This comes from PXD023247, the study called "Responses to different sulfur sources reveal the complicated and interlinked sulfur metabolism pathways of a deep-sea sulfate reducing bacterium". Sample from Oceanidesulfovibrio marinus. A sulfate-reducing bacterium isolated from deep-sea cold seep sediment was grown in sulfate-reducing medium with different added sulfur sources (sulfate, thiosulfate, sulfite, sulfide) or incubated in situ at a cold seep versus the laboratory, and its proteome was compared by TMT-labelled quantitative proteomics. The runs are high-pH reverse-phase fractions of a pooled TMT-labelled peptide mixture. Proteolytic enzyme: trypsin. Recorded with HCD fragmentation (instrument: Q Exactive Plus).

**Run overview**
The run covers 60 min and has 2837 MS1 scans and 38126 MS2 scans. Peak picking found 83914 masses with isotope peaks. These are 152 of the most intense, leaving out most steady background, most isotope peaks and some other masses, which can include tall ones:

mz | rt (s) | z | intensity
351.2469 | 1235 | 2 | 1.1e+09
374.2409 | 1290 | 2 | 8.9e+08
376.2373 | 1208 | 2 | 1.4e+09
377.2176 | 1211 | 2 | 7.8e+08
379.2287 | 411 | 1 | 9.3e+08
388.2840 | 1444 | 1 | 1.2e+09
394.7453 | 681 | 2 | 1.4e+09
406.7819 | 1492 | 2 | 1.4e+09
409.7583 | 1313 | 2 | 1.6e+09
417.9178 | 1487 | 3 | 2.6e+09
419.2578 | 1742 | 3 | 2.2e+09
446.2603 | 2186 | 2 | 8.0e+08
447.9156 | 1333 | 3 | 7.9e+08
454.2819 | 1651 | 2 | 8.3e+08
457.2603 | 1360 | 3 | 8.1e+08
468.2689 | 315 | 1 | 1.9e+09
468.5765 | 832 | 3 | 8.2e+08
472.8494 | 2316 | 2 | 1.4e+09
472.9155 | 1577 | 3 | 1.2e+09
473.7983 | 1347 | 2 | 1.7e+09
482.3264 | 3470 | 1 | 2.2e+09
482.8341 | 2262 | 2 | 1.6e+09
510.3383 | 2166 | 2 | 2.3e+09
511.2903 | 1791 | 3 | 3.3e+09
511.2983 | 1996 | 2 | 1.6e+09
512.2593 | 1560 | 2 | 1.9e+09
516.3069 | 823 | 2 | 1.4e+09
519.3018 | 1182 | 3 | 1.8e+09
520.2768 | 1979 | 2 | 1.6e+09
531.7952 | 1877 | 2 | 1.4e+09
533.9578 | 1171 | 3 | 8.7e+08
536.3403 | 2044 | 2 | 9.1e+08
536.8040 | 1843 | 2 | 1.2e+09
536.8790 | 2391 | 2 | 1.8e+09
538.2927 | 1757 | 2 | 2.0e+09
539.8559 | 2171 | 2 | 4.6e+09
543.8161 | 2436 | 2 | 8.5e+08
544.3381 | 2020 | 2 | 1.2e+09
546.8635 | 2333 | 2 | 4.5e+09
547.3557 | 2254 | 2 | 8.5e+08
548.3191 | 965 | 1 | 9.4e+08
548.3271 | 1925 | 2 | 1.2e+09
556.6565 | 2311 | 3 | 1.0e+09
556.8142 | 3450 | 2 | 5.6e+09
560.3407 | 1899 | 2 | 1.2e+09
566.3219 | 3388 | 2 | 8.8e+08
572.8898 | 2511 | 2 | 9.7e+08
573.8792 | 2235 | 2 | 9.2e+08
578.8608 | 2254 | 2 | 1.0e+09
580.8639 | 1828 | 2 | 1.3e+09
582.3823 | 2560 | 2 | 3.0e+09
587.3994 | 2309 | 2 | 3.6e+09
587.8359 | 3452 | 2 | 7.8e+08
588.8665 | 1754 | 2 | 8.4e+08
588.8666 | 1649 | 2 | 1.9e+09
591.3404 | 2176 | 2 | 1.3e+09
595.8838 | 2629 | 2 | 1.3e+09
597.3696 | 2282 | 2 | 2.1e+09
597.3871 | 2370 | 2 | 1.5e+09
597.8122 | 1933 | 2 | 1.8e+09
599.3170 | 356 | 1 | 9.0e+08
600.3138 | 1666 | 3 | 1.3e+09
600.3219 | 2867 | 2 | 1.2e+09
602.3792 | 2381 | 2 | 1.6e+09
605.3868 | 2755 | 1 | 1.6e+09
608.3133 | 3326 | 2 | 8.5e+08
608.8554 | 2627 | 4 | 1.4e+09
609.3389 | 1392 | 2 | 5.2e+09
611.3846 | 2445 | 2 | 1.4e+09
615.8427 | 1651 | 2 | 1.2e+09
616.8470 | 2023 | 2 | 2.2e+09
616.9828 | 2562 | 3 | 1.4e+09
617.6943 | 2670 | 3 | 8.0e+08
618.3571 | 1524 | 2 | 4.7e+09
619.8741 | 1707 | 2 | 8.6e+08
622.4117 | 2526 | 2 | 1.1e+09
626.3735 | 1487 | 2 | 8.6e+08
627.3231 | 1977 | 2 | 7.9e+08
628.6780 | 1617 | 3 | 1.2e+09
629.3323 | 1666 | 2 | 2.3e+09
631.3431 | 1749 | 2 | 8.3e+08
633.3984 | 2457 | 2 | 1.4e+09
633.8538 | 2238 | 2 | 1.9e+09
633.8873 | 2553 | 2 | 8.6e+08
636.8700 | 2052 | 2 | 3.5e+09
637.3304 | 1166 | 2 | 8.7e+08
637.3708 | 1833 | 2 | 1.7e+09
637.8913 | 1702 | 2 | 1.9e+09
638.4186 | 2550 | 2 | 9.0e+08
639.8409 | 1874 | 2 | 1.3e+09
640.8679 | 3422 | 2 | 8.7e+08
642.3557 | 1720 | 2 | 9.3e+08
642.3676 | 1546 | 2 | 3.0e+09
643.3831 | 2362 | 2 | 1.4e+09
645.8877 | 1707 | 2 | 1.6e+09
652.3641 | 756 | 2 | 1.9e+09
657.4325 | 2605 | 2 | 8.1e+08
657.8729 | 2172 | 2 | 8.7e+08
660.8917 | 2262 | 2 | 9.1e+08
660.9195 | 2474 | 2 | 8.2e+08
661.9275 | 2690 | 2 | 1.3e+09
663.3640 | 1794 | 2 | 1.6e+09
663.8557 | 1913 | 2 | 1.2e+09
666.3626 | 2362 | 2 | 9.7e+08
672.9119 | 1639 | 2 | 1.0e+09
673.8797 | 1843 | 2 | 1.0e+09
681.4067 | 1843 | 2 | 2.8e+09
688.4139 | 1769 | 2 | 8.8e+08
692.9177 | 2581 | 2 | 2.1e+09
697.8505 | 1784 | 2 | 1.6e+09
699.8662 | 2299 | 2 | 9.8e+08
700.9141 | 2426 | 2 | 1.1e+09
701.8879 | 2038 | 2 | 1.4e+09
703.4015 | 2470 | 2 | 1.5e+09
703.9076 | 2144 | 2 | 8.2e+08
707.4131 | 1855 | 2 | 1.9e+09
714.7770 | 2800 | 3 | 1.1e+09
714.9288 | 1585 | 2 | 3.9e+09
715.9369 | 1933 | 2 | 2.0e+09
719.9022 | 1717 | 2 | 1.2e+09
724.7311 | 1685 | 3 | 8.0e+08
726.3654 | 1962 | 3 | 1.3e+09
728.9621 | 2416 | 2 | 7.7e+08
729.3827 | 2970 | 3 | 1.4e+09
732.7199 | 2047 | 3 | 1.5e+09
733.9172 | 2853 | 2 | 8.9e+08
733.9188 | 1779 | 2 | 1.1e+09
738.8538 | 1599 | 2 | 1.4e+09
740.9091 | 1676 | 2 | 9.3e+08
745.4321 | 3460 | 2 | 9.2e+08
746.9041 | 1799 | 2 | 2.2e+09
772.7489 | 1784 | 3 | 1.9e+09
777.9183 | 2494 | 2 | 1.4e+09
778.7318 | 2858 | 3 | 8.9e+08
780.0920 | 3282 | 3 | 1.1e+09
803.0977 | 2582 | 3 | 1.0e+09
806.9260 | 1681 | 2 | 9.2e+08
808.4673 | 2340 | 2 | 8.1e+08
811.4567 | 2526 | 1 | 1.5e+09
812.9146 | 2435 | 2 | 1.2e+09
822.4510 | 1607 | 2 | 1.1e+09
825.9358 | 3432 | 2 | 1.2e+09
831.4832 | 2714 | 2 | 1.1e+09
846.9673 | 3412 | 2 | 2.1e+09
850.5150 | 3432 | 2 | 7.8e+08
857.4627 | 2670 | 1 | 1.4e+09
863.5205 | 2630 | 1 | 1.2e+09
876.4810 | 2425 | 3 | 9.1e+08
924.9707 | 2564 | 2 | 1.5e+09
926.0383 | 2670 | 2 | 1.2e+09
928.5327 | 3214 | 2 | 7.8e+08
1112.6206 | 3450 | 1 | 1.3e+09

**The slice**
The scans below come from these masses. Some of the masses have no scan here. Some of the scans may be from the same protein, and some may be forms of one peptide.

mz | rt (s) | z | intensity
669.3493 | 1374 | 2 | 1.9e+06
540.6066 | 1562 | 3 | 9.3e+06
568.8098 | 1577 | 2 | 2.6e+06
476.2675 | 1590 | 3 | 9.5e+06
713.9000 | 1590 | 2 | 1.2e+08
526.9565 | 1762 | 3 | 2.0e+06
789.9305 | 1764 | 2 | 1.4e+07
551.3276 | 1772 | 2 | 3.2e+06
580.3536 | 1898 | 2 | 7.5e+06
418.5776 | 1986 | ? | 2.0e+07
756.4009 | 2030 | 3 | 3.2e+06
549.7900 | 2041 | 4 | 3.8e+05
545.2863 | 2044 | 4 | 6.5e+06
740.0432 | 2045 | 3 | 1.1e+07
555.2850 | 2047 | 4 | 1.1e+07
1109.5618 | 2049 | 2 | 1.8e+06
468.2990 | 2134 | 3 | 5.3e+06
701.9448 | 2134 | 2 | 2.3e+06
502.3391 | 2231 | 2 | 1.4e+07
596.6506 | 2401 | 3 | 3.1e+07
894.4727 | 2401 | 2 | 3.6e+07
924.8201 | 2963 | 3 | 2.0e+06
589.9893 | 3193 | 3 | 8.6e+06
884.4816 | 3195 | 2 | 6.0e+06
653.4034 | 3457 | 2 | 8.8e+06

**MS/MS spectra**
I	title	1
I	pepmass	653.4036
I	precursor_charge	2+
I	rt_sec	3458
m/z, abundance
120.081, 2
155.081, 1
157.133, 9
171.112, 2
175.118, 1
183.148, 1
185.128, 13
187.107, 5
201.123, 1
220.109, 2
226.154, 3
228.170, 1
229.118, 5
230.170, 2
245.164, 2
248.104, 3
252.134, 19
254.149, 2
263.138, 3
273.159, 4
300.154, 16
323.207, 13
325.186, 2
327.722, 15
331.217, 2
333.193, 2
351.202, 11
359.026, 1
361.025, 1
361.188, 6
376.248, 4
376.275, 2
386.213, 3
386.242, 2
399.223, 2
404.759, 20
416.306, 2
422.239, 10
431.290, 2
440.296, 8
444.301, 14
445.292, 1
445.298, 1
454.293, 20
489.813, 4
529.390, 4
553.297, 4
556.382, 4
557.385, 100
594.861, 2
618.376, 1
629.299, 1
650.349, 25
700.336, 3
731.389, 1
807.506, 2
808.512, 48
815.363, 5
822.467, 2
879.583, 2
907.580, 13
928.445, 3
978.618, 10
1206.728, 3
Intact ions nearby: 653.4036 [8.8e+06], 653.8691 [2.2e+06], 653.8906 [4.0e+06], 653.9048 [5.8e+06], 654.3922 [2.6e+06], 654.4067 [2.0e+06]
Peak annotations: nothing assigned
Match: unidentified

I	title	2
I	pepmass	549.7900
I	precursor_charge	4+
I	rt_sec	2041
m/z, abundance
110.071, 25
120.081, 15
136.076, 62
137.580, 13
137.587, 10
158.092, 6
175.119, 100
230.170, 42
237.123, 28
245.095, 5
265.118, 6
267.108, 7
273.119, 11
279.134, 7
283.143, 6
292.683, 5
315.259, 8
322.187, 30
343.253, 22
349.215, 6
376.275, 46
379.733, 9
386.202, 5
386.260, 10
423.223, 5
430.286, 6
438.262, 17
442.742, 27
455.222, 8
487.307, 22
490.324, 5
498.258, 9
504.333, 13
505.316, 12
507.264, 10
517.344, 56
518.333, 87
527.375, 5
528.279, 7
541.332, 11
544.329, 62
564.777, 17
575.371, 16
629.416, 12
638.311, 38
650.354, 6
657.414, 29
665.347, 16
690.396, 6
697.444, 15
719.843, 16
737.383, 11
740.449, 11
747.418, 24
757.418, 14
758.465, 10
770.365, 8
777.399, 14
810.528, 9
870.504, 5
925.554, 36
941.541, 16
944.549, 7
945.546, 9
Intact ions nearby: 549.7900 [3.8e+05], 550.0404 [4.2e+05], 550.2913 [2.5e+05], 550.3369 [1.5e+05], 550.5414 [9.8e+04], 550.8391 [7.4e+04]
Peak annotations:
376.275 → y(1) +K[TMT6plex]
504.333 → y(2) +Q
575.371 → y(3) +A
690.396 → y(4) +D
747.418 → y(5) +G
442.742 → y(6)^2+ +H
507.264 → y(7)^2+ +E
564.777 → y(8)^2+ +D
638.311 → y(9)^2+ +F
719.843 → y(10)^2+ +Y
770.365 → y(11)^2+ +T
386.260 → b(2) +[TMT6plex]-GV
487.307 → b(3) +T
544.329 → b(4) +G
657.414 → b(5) +L
758.465 → b(6) +T
498.258 → y(7)-H2O^2+
740.449 → b(6)-H2O
629.416 → a(5)
110.071 → imm(H)
120.081 → imm(F)
136.076 → imm(Y)
230.170 → cleaved tag
Match: [TMT6plex]-GVTGLTYFDEHGDAQK[TMT6plex] (secure, 99%)
Source protein: Branched-chain amino acid ABC transporter substrate-binding protein (E8L03_05720, A0ABX6NFS6)

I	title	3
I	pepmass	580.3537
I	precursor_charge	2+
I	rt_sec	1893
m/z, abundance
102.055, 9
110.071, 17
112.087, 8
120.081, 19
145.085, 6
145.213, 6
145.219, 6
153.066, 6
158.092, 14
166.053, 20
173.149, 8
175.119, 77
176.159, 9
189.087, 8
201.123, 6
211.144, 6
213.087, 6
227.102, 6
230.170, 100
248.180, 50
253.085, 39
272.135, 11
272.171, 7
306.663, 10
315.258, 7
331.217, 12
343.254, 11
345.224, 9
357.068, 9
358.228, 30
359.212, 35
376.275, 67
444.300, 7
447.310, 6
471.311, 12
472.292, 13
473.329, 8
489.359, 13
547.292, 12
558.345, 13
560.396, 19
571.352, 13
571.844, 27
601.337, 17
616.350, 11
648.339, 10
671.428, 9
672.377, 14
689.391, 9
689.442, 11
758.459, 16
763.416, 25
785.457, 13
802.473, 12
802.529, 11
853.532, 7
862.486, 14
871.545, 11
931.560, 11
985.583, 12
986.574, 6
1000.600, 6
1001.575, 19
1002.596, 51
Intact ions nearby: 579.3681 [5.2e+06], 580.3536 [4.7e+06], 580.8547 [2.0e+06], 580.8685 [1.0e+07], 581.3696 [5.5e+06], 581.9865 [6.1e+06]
Peak annotations:
175.119 → y(1) +R
689.391 → y(6)
802.473 → y(7) +I
358.228 → b(1) +[TMT6plex]-Q
471.311 → b(2) +I
558.345 → b(3) +S
671.428 → b(4) +L
758.459 → b(5) +S
871.545 → b(6) +L
985.583 → b(7) +N
158.092 → y(1)-NH3
272.135 → y(2)-NH3
785.457 → y(7)-NH3
853.532 → b(6)-H2O
571.352 → p-H2O^2+
571.844 → p-NH3^2+
112.087 → imm(R-NH3)
230.170 → cleaved tag
Match: [TMT6plex]-QISLSLNR (secure, 99%)
Source protein: Sigma-54-dependent Fis family transcriptional regulator (DQK91_10480, A0A6P1ZGY1)

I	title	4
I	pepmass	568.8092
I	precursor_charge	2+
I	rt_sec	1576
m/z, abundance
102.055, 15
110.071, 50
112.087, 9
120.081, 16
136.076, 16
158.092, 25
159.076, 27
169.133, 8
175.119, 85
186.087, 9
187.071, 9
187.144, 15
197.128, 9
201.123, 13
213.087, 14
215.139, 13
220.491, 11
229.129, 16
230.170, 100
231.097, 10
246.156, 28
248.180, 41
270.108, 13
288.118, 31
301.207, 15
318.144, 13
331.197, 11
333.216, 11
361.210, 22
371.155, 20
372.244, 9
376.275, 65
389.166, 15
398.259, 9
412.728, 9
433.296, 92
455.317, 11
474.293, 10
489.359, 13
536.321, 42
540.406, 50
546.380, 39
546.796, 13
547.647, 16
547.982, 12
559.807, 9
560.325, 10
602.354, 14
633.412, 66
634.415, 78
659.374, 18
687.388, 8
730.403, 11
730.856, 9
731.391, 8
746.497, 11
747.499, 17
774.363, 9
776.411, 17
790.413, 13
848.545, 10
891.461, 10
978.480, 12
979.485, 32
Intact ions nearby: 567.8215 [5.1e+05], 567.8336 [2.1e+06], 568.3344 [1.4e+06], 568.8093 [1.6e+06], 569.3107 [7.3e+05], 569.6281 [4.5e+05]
Peak annotations:
175.119 → y(1) +R
246.156 → y(2) +A
776.411 → y(7)
361.210 → b(1) +[TMT6plex]-M
474.293 → b(2) +L
602.354 → b(3) +Q
659.374 → b(4) +G
790.413 → b(5) +M
891.461 → b(6) +T
158.092 → y(1)-NH3
229.129 → y(2)-NH3
333.216 → a(1)
559.807 → p-H2O^2+
112.087 → imm(R-NH3)
230.170 → cleaved tag
Match: [TMT6plex]-MLQGMTAR (secure, 99%)
Source protein: Quinone oxidoreductase (E8L03_10245, A0ABX6NHS4)

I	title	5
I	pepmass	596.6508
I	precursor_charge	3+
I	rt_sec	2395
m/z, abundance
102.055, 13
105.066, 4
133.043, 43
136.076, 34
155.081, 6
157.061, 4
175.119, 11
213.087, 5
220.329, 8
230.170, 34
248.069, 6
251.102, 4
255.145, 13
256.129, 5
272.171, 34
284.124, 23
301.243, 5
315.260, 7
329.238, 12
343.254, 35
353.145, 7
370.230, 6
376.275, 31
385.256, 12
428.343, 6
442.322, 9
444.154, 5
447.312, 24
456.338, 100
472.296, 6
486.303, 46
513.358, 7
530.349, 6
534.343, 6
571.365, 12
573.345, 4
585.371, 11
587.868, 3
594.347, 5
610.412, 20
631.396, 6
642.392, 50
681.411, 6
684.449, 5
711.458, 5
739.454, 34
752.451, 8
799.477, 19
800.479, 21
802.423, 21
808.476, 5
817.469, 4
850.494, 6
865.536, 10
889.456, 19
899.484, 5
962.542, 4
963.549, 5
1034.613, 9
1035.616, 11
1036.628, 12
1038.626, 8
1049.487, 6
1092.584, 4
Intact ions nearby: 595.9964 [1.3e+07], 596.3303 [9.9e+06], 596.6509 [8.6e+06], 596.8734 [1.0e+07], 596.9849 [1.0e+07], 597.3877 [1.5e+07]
Peak annotations:
175.119 → y(1) +R
272.171 → y(2) +P
385.256 → y(3) +L
486.303 → y(4) +T
585.371 → y(5) +V
642.392 → y(6) +G
802.423 → y(7) +C[Carbamidomethyl]
889.456 → y(8) +S
1049.487 → y(9) +C[Carbamidomethyl]
343.254 → b(1) +[TMT6plex]-L
456.338 → b(2) +I
610.412 → b(4) +PG
739.454 → b(5) +E
899.484 → b(6) +C[Carbamidomethyl]
255.145 → y(2)-NH3
315.260 → a(1)
428.343 → a(2)
711.458 → a(5)
155.081 → internal PG
248.069 → internal C[Carbamidomethyl]S
284.124 → internal PGE
444.154 → internal PGEC[Carbamidomethyl]
102.055 → imm(E)
133.043 → imm(C(cam))
230.170 → cleaved tag
Match: [TMT6plex]-LIPGEC[Carbamidomethyl]SC[Carbamidomethyl]GVTLPR (secure, 99%)
Source protein: Phenylacetate-coenzyme A ligase (DQK91_03350, A0A6P1ZJE3)
Probable second peptide in the scan: [TMT6plex]-VLAFGTK[TMT6plex]/2 at m/z 597.39, with y(1) 376.275, b(2) 442.322, b(3) 513.358, y(3) 534.343, y(4) 681.411, y(5) 752.451, y(6) 865.536

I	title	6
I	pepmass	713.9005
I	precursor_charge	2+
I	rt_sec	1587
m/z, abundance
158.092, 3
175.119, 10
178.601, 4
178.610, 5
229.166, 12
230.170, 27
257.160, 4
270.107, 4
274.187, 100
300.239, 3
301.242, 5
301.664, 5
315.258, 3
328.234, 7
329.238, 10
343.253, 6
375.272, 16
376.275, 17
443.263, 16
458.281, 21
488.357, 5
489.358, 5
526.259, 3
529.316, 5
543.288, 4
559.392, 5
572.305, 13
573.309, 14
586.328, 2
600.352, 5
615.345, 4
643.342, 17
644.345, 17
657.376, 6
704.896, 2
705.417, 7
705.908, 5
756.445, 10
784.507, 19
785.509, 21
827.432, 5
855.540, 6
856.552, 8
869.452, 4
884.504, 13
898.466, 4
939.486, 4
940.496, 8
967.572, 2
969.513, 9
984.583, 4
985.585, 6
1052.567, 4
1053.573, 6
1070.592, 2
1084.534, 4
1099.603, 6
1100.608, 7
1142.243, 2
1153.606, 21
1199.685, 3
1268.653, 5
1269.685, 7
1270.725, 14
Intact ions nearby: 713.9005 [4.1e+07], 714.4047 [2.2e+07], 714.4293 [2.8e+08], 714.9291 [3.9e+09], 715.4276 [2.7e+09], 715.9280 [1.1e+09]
Peak annotations:
175.119 → y(1) +R
274.187 → y(2) +V
543.288 → y(5) +PGD
827.432 → y(8) +GVQ
898.466 → y(9) +A
969.513 → y(10) +A
1084.534 → y(11) +D
343.253 → b(1) +[TMT6plex]-L
458.281 → b(2) +D
529.316 → b(3) +A
600.352 → b(4) +A
657.376 → b(5) +G
756.445 → b(6) +V
884.504 → b(7) +Q
1153.606 → b(10) +PGD
158.092 → y(1)-NH3
257.160 → y(2)-NH3
526.259 → y(5)-NH3
315.258 → a(1)
704.896 → p-H2O^2+
270.107 → internal PGD
230.170 → cleaved tag
Match: [TMT6plex]-LDAAGVQPGDVR (secure, 99%)
Source protein: Phenylacetate-coenzyme A ligase (DQK91_03350, A0A6P1ZJE3)

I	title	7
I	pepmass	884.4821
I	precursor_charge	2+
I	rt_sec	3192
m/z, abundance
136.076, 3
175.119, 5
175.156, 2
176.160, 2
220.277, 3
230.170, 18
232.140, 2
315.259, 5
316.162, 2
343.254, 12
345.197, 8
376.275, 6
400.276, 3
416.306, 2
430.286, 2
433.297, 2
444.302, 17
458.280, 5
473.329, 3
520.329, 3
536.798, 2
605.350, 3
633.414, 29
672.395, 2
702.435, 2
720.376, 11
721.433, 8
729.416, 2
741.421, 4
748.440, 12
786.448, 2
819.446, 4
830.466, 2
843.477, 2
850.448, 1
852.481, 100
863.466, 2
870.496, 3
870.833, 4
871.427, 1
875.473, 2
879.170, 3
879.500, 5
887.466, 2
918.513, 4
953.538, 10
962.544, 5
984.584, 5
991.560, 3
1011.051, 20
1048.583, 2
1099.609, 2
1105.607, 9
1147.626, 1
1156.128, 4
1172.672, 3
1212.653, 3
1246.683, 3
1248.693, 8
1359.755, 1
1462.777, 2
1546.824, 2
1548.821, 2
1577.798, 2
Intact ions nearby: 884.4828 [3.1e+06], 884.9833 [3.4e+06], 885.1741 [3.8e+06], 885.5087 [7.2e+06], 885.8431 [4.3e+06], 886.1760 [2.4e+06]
Peak annotations:
175.119 → y(1) +R
850.448 → y(8)
1048.583 → y(10) +VV
345.197 → b(1) +[TMT6plex]-D
458.280 → b(2) +L
605.350 → b(3) +F
720.376 → b(4) +D
819.446 → b(5) +V
918.513 → b(6) +V
1147.626 → b(9) +TAG
1246.683 → b(10) +V
786.448 → y(8)-CH4SO
984.584 → y(10)-CH4SO
1099.609 → y(11)-CH4SO
1359.755 → y(13)-CH4SO
430.286 → a(2)
852.481 → p-CH4SO^2+
875.473 → p-H2O^2+
230.170 → cleaved tag
Match: [TMT6plex]-DLFDVVTAGVVTM[Oxidation]R (probable, 90%)
Source protein: Quinone oxidoreductase (E8L03_10245, A0ABX6NHS4)

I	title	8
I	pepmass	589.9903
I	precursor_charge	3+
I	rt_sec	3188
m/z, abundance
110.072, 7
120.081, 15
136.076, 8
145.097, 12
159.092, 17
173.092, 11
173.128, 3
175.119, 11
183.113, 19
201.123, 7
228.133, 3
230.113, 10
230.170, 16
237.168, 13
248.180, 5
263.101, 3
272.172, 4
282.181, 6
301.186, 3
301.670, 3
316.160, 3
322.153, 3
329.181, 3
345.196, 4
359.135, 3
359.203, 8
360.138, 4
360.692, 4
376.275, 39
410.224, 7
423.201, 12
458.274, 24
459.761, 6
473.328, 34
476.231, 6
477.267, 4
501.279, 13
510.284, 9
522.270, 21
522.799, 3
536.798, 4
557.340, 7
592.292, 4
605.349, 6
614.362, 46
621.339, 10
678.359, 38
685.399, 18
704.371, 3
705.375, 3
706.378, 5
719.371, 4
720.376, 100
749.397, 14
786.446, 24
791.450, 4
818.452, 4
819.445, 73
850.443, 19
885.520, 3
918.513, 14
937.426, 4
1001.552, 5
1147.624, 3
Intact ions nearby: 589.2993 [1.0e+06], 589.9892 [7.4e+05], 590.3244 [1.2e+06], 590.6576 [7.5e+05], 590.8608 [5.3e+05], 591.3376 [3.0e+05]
Same neutral mass as scan 7, at another charge and at about the same time. The peaks in common include scan 7's b(1), b(3), b(4), b(5), b(6), b(9), y(1) and y(8).
Peak annotations:
175.119 → y(1) +R
322.153 → y(2) +M[Oxidation]
423.201 → y(3) +T
522.270 → y(4) +V
621.339 → y(5) +V
678.359 → y(6) +G
749.397 → y(7) +A
850.443 → y(8) +T
345.196 → b(1) +[TMT6plex]-D
605.349 → b(3) +LF
720.376 → b(4) +D
819.445 → b(5) +V
918.513 → b(6) +V
1147.624 → b(9) +TAG
359.203 → y(3)-CH4SO
458.274 → y(4)-CH4SO
557.340 → y(5)-CH4SO
614.362 → y(6)-CH4SO
685.399 → y(7)-CH4SO
786.446 → y(8)-CH4SO
885.520 → y(9)-CH4SO
1001.552 → b(7)-H2O
791.450 → a(5)
145.097 → internal TA-CO
173.092 → internal TA
173.128 → internal VT-CO
183.113 → internal VT-H2O
201.123 → internal VT
228.133 → internal AGV
230.113 → internal TAG
263.101 → internal FD
329.181 → internal VTAG
120.081 → imm(F)
230.170 → cleaved tag
Match: [TMT6plex]-DLFDVVTAGVVTM[Oxidation]R (secure, 99%)
Source protein: Quinone oxidoreductase (E8L03_10245, A0ABX6NHS4)

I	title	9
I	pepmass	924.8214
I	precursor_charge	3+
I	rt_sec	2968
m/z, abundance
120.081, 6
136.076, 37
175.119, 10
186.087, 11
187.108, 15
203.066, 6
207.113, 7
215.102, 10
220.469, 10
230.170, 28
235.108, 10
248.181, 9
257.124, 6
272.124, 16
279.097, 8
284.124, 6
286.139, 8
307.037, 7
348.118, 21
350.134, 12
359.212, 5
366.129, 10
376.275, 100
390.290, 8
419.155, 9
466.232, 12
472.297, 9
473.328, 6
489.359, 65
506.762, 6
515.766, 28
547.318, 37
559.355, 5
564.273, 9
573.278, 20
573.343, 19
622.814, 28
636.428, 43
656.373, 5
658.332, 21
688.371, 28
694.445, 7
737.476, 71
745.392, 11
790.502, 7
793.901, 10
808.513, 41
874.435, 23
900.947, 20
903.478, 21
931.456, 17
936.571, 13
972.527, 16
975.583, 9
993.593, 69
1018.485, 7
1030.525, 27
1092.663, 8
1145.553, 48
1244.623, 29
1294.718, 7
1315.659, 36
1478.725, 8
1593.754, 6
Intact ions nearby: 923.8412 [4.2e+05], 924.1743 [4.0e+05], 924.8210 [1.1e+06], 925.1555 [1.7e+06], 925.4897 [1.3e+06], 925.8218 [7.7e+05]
Peak annotations:
376.275 → y(1) +K[TMT6plex]
489.359 → y(2) +L
636.428 → y(3) +F
737.476 → y(4) +T
808.513 → y(5) +A
936.571 → y(6) +Q
993.593 → y(7) +G
1092.663 → y(8) +V
1294.718 → y(10) +DS
359.212 → b(1) +[TMT6plex]-E
472.297 → b(2) +L
573.343 → b(3) +T
688.371 → b(4) +N[Deamidated]
745.392 → b(5) +G
874.435 → b(6) +E
931.456 → b(7) +G
1030.525 → b(8) +V
1145.553 → b(9) +D
1244.623 → b(10) +V
1315.659 → b(11) +A
1478.725 → b(12) +Y
1593.754 → b(13) +D
790.502 → y(5)-H2O
975.583 → y(7)-H2O
186.087 → internal GQ
187.108 → internal SV
203.066 → internal DS
207.113 → internal AY-CO
215.102 → internal VD
235.108 → internal AY
257.124 → internal GQA
272.124 → internal GVD
279.097 → internal YD
286.139 → internal EGV
348.118 → internal YDS-H2O
350.134 → internal AYD
366.129 → internal YDS
120.081 → imm(F)
136.076 → imm(Y)
230.170 → cleaved tag
Match: [TMT6plex]-ELTN[Deamidated]GEGVDVAYDSVGQATFLK[TMT6plex] (secure, 99%)
Source protein: Quinone oxidoreductase (E8L03_10245, A0ABX6NHS4)

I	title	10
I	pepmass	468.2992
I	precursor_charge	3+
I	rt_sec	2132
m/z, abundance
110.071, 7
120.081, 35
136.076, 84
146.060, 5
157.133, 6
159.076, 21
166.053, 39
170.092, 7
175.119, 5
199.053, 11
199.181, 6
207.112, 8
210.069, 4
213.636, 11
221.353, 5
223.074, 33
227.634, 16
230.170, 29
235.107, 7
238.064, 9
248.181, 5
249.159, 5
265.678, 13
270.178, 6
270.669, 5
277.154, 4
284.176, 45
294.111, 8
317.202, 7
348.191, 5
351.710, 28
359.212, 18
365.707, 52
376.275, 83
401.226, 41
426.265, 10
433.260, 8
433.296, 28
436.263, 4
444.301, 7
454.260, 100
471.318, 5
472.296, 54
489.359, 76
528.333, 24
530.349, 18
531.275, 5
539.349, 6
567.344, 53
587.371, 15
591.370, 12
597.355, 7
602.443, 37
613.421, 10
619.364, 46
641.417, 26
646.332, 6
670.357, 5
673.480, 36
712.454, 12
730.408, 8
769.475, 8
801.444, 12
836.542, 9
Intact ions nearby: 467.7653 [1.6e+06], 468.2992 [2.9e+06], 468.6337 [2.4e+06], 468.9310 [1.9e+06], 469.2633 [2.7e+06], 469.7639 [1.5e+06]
Peak annotations:
376.275 → y(1) +K[TMT6plex]
489.359 → y(2) +L
602.443 → y(3) +L
673.480 → y(4) +A
836.542 → y(5) +Y
317.202 → b(1) +[TMT6plex]-S
454.260 → b(2) +H
227.634 → b(2)^2+
567.344 → b(3) +L
284.176 → b(3)^2+
730.408 → b(4) +Y
365.707 → b(4)^2+
801.444 → b(5) +A
401.226 → b(5)^2+
426.265 → a(2)
539.349 → a(3)
207.112 → internal YA-CO
235.107 → internal YA
249.159 → internal LY-CO
277.154 → internal LY
348.191 → internal LYA
110.071 → imm(H)
136.076 → imm(Y)
230.170 → cleaved tag
Match: [TMT6plex]-SHLYALLK[TMT6plex] (secure, 99%)
Source protein: Sigma-54-dependent Fis family transcriptional regulator (DQK91_10480, A0A6P1ZGY1)

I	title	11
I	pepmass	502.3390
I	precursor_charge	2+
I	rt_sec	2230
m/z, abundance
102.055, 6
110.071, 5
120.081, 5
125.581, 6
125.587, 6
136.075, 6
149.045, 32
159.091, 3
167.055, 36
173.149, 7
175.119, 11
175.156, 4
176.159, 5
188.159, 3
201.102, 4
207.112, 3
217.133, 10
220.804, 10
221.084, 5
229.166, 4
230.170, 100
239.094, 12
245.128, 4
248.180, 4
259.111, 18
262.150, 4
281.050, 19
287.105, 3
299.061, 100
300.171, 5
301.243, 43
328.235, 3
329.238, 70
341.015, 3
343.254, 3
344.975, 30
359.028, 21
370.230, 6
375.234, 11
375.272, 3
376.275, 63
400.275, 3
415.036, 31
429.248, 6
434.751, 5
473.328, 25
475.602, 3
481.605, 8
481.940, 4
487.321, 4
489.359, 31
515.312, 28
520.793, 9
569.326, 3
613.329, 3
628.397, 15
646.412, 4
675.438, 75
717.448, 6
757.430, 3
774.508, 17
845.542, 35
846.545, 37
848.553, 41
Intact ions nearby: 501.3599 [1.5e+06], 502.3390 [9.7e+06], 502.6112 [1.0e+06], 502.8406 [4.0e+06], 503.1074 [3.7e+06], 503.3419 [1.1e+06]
Peak annotations: nothing assigned
Match: no peptide assigned

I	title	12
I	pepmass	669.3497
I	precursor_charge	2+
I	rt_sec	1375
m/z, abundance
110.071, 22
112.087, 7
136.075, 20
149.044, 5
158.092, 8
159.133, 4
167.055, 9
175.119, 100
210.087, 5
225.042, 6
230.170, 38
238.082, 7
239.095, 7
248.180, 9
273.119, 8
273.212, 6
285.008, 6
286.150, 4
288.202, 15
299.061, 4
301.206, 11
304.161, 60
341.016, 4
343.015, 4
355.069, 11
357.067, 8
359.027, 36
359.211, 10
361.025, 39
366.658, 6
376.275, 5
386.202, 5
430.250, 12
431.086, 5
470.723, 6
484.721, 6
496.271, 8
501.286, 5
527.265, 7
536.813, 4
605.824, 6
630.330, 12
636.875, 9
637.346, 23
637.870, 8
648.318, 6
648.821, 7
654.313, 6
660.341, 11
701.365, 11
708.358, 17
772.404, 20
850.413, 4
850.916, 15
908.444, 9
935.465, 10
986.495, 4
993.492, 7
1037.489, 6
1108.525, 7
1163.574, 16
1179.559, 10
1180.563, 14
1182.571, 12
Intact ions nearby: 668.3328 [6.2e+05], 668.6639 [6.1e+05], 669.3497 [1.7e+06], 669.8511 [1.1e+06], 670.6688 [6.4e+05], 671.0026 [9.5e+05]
Peak annotations:
175.119 → y(1) +R
908.444 → y(8)
1037.489 → y(9) +E
301.206 → b(1) +[TMT6plex]-A
430.250 → b(2) +E
501.286 → b(3) +A
630.330 → b(4) +E
701.365 → b(5) +A
772.404 → b(6) +A
935.465 → b(7) +Y
1163.574 → b(9) +LD
158.092 → y(1)-NH3
273.119 → y(2)-NH3
386.202 → y(3)-NH3
273.212 → a(1)
660.341 → p-H2O^2+
112.087 → imm(R-NH3)
136.075 → imm(Y)
230.170 → cleaved tag
Match: [TMT6plex]-AEAEAAYLDR (secure, 99%)
Source protein: Sigma-54-dependent Fis family transcriptional regulator (DQK91_10480, A0A6P1ZGY1)

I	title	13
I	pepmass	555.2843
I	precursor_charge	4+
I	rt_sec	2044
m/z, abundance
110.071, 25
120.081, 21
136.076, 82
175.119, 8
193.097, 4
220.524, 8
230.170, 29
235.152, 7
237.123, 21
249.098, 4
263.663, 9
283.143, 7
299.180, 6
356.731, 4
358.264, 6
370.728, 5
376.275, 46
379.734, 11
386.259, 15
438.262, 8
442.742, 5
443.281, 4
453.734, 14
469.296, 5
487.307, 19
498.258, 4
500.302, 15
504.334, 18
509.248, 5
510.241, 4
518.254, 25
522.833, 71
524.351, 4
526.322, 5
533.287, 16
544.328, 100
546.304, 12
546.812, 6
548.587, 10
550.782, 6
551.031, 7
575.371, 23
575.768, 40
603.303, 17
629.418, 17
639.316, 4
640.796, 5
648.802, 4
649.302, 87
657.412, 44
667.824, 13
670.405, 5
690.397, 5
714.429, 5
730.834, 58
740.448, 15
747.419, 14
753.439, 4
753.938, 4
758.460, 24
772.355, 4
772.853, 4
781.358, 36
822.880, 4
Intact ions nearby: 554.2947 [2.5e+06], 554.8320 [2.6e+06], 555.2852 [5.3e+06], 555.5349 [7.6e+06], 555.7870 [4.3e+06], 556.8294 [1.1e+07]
Compared with scan 2, this peptide measures about 21.98 Da heavier. The peaks in common include scan 2's b(5), b(6), y(1), y(2), y(3), y(4), y(5) and y(6)^2+. Moved by the same mass, divided by the ion's charge: that scan's y(8)^2+ to 575.768, y(9)^2+ to 649.302, y(10)^2+ to 730.834, y(11)^2+ to 781.358.
Peak annotations:
376.275 → y(1) +K[TMT6plex]
504.334 → y(2) +Q
575.371 → y(3) +A
690.397 → y(4) +D
747.419 → y(5) +G
442.742 → y(6)^2+ +H
575.768 → y(8)^2+ +D[Cation:Na]E
649.302 → y(9)^2+ +F
730.834 → y(10)^2+ +Y
781.358 → y(11)^2+ +T
386.259 → b(2) +[TMT6plex]-GV
487.307 → b(3) +T
544.328 → b(4) +G
657.412 → b(5) +L
758.460 → b(6) +T
498.258 → y(7)-H2O^2+
772.355 → y(11)-H2O^2+
469.296 → b(3)-H2O
526.322 → b(4)-H2O
740.448 → b(6)-H2O
358.264 → a(2)
629.418 → a(5)
550.782 → p-H2O^4+
551.031 → p-NH3^4+
110.071 → imm(H)
120.081 → imm(F)
136.076 → imm(Y)
230.170 → cleaved tag
772.853 → y(11)-H2O^2+ 13C
Match: [TMT6plex]-GVTGLTYFDEHGDAQK[TMT6plex], carrying a sodium ion in place of a proton (+21.982 Da) at an undetermined site (probable, 90%)
Source protein: Branched-chain amino acid ABC transporter substrate-binding protein (E8L03_05720, A0ABX6NFS6)

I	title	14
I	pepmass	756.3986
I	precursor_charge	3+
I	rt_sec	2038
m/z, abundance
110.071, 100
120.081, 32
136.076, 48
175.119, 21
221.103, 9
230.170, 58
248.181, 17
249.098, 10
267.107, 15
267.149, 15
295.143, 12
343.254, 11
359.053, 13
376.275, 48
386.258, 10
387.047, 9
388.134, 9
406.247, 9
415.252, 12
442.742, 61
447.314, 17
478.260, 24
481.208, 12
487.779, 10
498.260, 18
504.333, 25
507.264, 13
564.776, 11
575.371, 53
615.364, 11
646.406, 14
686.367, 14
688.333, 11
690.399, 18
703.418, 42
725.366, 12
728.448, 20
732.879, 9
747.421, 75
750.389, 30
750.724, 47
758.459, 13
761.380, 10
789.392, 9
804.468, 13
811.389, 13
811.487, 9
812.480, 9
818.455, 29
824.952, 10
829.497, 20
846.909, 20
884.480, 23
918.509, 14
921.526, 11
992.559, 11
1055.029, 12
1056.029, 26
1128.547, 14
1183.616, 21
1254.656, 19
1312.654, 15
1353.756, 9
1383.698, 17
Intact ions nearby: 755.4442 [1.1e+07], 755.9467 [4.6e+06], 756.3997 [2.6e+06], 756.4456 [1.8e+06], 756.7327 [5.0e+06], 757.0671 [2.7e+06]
Compared with scan 2, this peptide measures about 71.04 Da heavier. Recurring here: scan 2's b(2) and b(6). Moved by the same mass, divided by the ion's charge: that scan's y(1) to 447.314 (y(2) here), y(2) to 575.371 (y(3) here), y(3) to 646.406 (y(4) here), y(5) to 818.455 (y(6) here), y(6)^2+ to 478.260 (y(7)^2+ here).
Peak annotations:
447.314 → y(2) +K[TMT6plex]A
575.371 → y(3) +Q
646.406 → y(4) +A
818.455 → y(6) +GD
478.260 → y(7)^2+ +H
386.258 → b(2) +[TMT6plex]-GV
758.459 → b(6)
921.526 → b(7) +Y
1183.616 → b(9) +FD
1312.654 → b(10) +E
725.366 → b(11)^2+ +H
811.389 → b(13)^2+ +GD
846.909 → b(14)^2+ +A
750.389 → p-H2O^3+
750.724 → p-NH3^3+
110.071 → imm(H)
120.081 → imm(F)
136.076 → imm(Y)
230.170 → cleaved tag
Match: [TMT6plex]-GVTGLTYFDEHGDAQK[TMT6plex]A (secure, 99%)
Source protein: Branched-chain amino acid ABC transporter substrate-binding protein (E8L03_05720, A0ABX6NFS6)

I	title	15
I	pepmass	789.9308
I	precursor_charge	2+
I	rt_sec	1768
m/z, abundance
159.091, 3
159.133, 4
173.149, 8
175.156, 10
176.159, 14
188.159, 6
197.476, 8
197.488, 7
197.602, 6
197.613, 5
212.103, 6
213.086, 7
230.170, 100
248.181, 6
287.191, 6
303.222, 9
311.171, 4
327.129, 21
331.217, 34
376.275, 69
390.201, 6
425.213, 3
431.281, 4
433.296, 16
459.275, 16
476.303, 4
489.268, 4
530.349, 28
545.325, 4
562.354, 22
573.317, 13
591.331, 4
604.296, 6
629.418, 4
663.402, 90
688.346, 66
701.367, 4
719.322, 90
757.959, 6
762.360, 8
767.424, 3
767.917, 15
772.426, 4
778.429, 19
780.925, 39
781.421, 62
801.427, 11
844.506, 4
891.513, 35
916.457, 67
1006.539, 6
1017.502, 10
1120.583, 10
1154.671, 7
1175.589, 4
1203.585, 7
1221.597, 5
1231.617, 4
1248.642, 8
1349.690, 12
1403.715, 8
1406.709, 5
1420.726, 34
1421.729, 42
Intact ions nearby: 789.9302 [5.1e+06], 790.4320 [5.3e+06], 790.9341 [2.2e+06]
Peak annotations:
376.275 → y(1) +K[TMT6plex]
562.354 → y(2) +W
663.402 → y(3) +T
778.429 → y(4) +D
891.513 → y(5) +I
1006.539 → y(6) +D
1120.583 → y(7) +N
1248.642 → y(8) +Q
331.217 → b(1) +[TMT6plex]-T
459.275 → b(2) +Q
573.317 → b(3) +N
688.346 → b(4) +D
801.427 → b(5) +I
916.457 → b(6) +D
1017.502 → b(7) +T
1203.585 → b(8) +W
1231.617 → y(8)-NH3
303.222 → a(1)
431.281 → a(2)
545.325 → a(3)
1175.589 → a(8)
780.925 → p-H2O^2+
781.421 → p-NH3^2+
159.091 → imm(W)
230.170 → cleaved tag
Match: [TMT6plex]-TQNDIDTWK[TMT6plex] (secure, 99%)
Source protein: Phenylacetate-coenzyme A ligase (DQK91_03350, A0A6P1ZJE3)

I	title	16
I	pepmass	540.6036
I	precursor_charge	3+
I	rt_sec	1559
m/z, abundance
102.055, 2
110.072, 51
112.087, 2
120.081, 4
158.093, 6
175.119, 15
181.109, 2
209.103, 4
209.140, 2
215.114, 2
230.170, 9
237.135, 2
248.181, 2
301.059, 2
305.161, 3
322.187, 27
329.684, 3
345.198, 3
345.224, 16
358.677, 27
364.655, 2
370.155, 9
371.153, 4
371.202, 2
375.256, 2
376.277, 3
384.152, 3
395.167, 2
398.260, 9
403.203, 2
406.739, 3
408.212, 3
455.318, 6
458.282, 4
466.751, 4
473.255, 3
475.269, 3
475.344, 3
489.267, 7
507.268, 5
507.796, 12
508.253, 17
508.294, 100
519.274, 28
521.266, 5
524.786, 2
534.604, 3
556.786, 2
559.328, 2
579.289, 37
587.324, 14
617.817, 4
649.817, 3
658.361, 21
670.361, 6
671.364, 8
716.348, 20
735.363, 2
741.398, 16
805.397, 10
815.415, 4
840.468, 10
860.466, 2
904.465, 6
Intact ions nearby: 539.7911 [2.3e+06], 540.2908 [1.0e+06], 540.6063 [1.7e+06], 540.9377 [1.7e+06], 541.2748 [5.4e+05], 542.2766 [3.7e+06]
Peak annotations:
175.119 → y(1) +R
322.187 → y(2) +F
508.253 → y(4) +GE
579.289 → y(5) +A
716.348 → y(6) +H
358.677 → y(6)^2+
815.415 → y(7) +V
408.212 → y(7)^2+
345.198 → b(1) +[TMT6plex]-D
458.282 → b(2) +L
587.324 → b(3) +E
658.361 → b(4) +A
805.397 → b(5) +M[Oxidation]
904.465 → b(6) +V
521.266 → b(7)^2+ +H
556.786 → b(8)^2+ +A
649.817 → b(10)^2+ +GE
158.093 → y(1)-NH3
305.161 → y(2)-NH3
741.398 → b(5)-CH4SO
840.468 → b(6)-CH4SO
559.328 → a(3)
519.274 → p-CH4SO^3+
534.604 → p-H2O^3+
181.109 → internal HA-CO
209.103 → internal HA
209.140 → internal VH-CO
237.135 → internal VH
395.167 → internal HAGE
102.055 → imm(E)
110.072 → imm(H)
112.087 → imm(R-NH3)
120.081 → imm(F)
230.170 → cleaved tag
Match: [TMT6plex]-DLEAM[Oxidation]VHAGEFR (probable, 90%)
Source protein: Sigma-54-dependent Fis family transcriptional regulator (DQK91_10480, A0A6P1ZGY1)

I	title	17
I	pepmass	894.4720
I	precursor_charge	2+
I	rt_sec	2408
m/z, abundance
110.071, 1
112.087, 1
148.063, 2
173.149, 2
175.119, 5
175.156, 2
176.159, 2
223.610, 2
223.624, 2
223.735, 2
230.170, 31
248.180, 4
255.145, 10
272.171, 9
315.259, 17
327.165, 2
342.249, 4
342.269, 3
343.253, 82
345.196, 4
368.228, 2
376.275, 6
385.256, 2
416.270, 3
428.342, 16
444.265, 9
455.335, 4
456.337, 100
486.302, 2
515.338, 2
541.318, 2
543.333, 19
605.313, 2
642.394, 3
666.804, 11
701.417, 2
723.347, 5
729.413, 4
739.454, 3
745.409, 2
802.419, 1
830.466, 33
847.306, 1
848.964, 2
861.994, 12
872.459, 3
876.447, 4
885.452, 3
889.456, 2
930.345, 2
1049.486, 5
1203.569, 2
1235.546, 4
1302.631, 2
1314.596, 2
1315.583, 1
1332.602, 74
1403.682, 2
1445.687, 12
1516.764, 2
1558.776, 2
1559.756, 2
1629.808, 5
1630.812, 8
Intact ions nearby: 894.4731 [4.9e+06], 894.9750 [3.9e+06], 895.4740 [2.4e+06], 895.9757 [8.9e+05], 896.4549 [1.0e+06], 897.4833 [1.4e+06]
Same neutral mass as scan 5, at another charge and at about the same time. The peaks in common include that scan's y(1), y(2), y(3), y(4), y(6), y(7), y(8) and y(9).
Peak annotations:
175.119 → y(1) +R
272.171 → y(2) +P
385.256 → y(3) +L
486.302 → y(4) +T
642.394 → y(6) +GV
802.419 → y(7) +C[Carbamidomethyl]
889.456 → y(8) +S
1049.486 → y(9) +C[Carbamidomethyl]
1235.546 → y(11) +GE
1332.602 → y(12) +P
666.804 → y(12)^2+
1445.687 → y(13) +I
723.347 → y(13)^2+
343.253 → b(1) +[TMT6plex]-L
456.337 → b(2) +I
739.454 → b(5) +PGE
1203.569 → b(9)
1302.631 → b(10) +V
1403.682 → b(11) +T
1516.764 → b(12) +L
255.145 → y(2)-NH3
368.228 → y(3)-NH3
1314.596 → y(12)-H2O
1315.583 → y(12)-NH3
315.259 → a(1)
428.342 → a(2)
112.087 → imm(R-NH3)
230.170 → cleaved tag
Match: [TMT6plex]-LIPGEC[Carbamidomethyl]SC[Carbamidomethyl]GVTLPR (secure, 99%)
Source protein: Phenylacetate-coenzyme A ligase (DQK91_03350, A0A6P1ZJE3)

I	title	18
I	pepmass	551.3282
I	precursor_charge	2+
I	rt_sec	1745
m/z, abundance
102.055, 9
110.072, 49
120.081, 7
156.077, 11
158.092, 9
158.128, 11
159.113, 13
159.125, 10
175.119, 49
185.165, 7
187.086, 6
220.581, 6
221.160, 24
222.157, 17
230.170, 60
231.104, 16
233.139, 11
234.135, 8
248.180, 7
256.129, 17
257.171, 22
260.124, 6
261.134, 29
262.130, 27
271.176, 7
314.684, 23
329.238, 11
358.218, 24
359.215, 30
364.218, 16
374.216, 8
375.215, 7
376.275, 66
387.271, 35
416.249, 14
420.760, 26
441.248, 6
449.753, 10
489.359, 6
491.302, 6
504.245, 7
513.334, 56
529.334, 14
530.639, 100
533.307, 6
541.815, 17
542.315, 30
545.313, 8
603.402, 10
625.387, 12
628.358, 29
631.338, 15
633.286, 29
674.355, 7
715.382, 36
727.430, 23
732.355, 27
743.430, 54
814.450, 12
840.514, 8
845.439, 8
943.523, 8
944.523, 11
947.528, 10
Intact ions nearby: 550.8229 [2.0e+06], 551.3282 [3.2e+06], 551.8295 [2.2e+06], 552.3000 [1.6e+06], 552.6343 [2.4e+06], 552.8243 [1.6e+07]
Peak annotations:
175.119 → y(1) +R
387.271 → y(3) +VL
359.215 → b(1) +[TMT6plex]-E
715.382 → b(5)
814.450 → b(6) +V
158.092 → y(1)-NH3
271.176 → y(2)-NH3
102.055 → imm(E)
230.170 → cleaved tag
Match: [TMT6plex]-ELAGDVLR (probable, 95%)
Source protein: PTS mannose/fructose/sorbose transporter subunit IIB (DQK91_20880, A0A6P1ZC71)

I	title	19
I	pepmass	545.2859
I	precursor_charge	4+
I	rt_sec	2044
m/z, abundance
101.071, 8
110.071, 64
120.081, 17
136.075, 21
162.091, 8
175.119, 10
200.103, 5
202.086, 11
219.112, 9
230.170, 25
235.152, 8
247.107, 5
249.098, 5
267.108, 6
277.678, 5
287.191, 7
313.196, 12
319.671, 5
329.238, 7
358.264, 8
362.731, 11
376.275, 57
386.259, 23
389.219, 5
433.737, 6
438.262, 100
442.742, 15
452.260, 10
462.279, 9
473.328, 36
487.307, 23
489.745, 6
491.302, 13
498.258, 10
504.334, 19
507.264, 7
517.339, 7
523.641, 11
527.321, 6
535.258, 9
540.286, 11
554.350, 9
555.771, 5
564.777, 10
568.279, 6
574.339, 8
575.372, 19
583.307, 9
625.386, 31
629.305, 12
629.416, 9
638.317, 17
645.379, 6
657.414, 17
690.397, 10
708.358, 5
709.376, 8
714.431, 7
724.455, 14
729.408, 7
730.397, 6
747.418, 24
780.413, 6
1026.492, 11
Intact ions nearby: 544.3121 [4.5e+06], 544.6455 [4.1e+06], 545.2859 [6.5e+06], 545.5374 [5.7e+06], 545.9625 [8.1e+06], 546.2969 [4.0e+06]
Relative to scan 2, this peptide measures about 18.02 Da lighter. Shared peaks include that scan's y(2), y(3), y(4), y(5), y(6)^2+, y(7)^2+, y(8)^2+ and y(9)^2+.
Peak annotations:
376.275 → y(1) +K[TMT6plex]
504.334 → y(2) +Q
575.372 → y(3) +A
690.397 → y(4) +D
747.418 → y(5) +G
442.742 → y(6)^2+ +H
507.264 → y(7)^2+ +E
564.777 → y(8)^2+ +D
638.317 → y(9)^2+ +F
287.191 → b(1) +[TMT6plex]-G
386.259 → b(2) +V
487.307 → b(3) +T
657.414 → b(5) +GL
729.408 → y(5)-H2O
730.397 → y(5)-NH3
433.737 → y(6)-H2O^2+
498.258 → y(7)-H2O^2+
555.771 → y(8)-H2O^2+
629.305 → y(9)-H2O^2+
358.264 → a(2)
629.416 → a(5)
200.103 → internal AQ
219.112 → internal T[Dehydrated]Y-CO
247.107 → internal T[Dehydrated]Y
249.098 → internal EH-H2O
267.108 → internal EH
101.071 → imm(Q)
110.071 → imm(H)
120.081 → imm(F)
136.075 → imm(Y)
230.170 → cleaved tag
Match: [TMT6plex]-GVTGLT[Dehydrated]YFDEHGDAQK[TMT6plex] (uncertain, 55%); or [TMT6plex]-GVTGLTYFD[Dehydrated]EHGDAQK[TMT6plex] (outside chance, 20%); or [TMT6plex]-GVTGLTYFDE[Dehydrated]HGDAQK[TMT6plex] (outside chance, 5%)
The fragments leave the site open.
Source protein: Branched-chain amino acid ABC transporter substrate-binding protein (E8L03_05720, A0ABX6NFS6)

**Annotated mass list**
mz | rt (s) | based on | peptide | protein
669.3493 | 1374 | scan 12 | [TMT6plex]-AEAEAAYLDR | Sigma-54-dependent Fis family transcriptional regulator (A0A6P1ZGY1)
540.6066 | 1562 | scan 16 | [TMT6plex]-DLEAM[Oxidation]VHAGEFR | Sigma-54-dependent Fis family transcriptional regulator (A0A6P1ZGY1)
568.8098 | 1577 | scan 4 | [TMT6plex]-MLQGMTAR | Quinone oxidoreductase (A0ABX6NHS4)
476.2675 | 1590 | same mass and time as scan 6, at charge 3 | [TMT6plex]-LDAAGVQPGDVR | Phenylacetate-coenzyme A ligase (A0A6P1ZJE3)
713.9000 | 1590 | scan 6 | [TMT6plex]-LDAAGVQPGDVR | Phenylacetate-coenzyme A ligase (A0A6P1ZJE3)
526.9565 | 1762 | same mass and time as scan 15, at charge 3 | [TMT6plex]-TQNDIDTWK[TMT6plex] | Phenylacetate-coenzyme A ligase (A0A6P1ZJE3)
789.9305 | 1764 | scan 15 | [TMT6plex]-TQNDIDTWK[TMT6plex] | Phenylacetate-coenzyme A ligase (A0A6P1ZJE3)
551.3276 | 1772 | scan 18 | [TMT6plex]-ELAGDVLR | PTS mannose/fructose/sorbose transporter subunit IIB (A0A6P1ZC71)
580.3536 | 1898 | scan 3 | [TMT6plex]-QISLSLNR | Sigma-54-dependent Fis family transcriptional regulator (A0A6P1ZGY1)
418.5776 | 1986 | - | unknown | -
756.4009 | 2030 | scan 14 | [TMT6plex]-GVTGLTYFDEHGDAQK[TMT6plex]A | Branched-chain amino acid ABC transporter substrate-binding protein (A0ABX6NFS6)
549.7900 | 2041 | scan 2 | [TMT6plex]-GVTGLTYFDEHGDAQK[TMT6plex] | Branched-chain amino acid ABC transporter substrate-binding protein (A0ABX6NFS6)
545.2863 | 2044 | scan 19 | [TMT6plex]-GVTGLT[Dehydrated]YFDEHGDAQK[TMT6plex] (site uncertain) | Branched-chain amino acid ABC transporter substrate-binding protein (A0ABX6NFS6)
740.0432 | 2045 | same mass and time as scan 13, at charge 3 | [TMT6plex]-GVTGLTYFDEHGDAQK[TMT6plex] plus a sodium ion in place of a proton (+21.982 Da), site not determined | Branched-chain amino acid ABC transporter substrate-binding protein (A0ABX6NFS6)
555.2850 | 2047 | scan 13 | [TMT6plex]-GVTGLTYFDEHGDAQK[TMT6plex] and a sodium ion in place of a proton (+21.982 Da), position not fixed by the fragments | Branched-chain amino acid ABC transporter substrate-binding protein (A0ABX6NFS6)
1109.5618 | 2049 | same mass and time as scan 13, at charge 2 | [TMT6plex]-GVTGLTYFDEHGDAQK[TMT6plex] with a sodium ion in place of a proton (+21.982 Da); the site is not settled | Branched-chain amino acid ABC transporter substrate-binding protein (A0ABX6NFS6)
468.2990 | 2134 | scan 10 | [TMT6plex]-SHLYALLK[TMT6plex] | Sigma-54-dependent Fis family transcriptional regulator (A0A6P1ZGY1)
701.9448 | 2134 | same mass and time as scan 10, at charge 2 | [TMT6plex]-SHLYALLK[TMT6plex] | Sigma-54-dependent Fis family transcriptional regulator (A0A6P1ZGY1)
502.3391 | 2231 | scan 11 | unknown | -
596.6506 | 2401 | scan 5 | [TMT6plex]-LIPGEC[Carbamidomethyl]SC[Carbamidomethyl]GVTLPR | Phenylacetate-coenzyme A ligase (A0A6P1ZJE3)
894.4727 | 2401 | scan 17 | [TMT6plex]-LIPGEC[Carbamidomethyl]SC[Carbamidomethyl]GVTLPR | Phenylacetate-coenzyme A ligase (A0A6P1ZJE3)
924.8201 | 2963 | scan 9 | [TMT6plex]-ELTN[Deamidated]GEGVDVAYDSVGQATFLK[TMT6plex] | Quinone oxidoreductase (A0ABX6NHS4)
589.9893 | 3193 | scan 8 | [TMT6plex]-DLFDVVTAGVVTM[Oxidation]R | Quinone oxidoreductase (A0ABX6NHS4)
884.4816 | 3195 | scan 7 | [TMT6plex]-DLFDVVTAGVVTM[Oxidation]R | Quinone oxidoreductase (A0ABX6NHS4)
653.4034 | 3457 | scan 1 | unknown | -

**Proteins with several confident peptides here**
- Scans 2, 13, 14 and 19: 2 peptides of Branched-chain amino acid ABC transporter substrate-binding protein (E8L03_05720, A0ABX6NFS6). These scans cover residues 348-364 of its 383 residues.
- Scans 3, 10, 12 and 16: 4 peptides of Sigma-54-dependent Fis family transcriptional regulator (DQK91_10480, A0A6P1ZGY1). These scans cover residues 108-115, 280-291, 436-445 and 466-473 of its 479 residues.
- Scans 4, 7, 8 and 9: 3 peptides of Quinone oxidoreductase (E8L03_10245, A0ABX6NHS4). These scans cover residues 121-128, 202-223 and 281-294 of its 324 residues.
- Scans 5, 6, 15 and 17: 3 peptides of Phenylacetate-coenzyme A ligase (DQK91_03350, A0A6P1ZJE3). These scans cover residues 42-53, 104-112 and 306-319 of its 429 residues.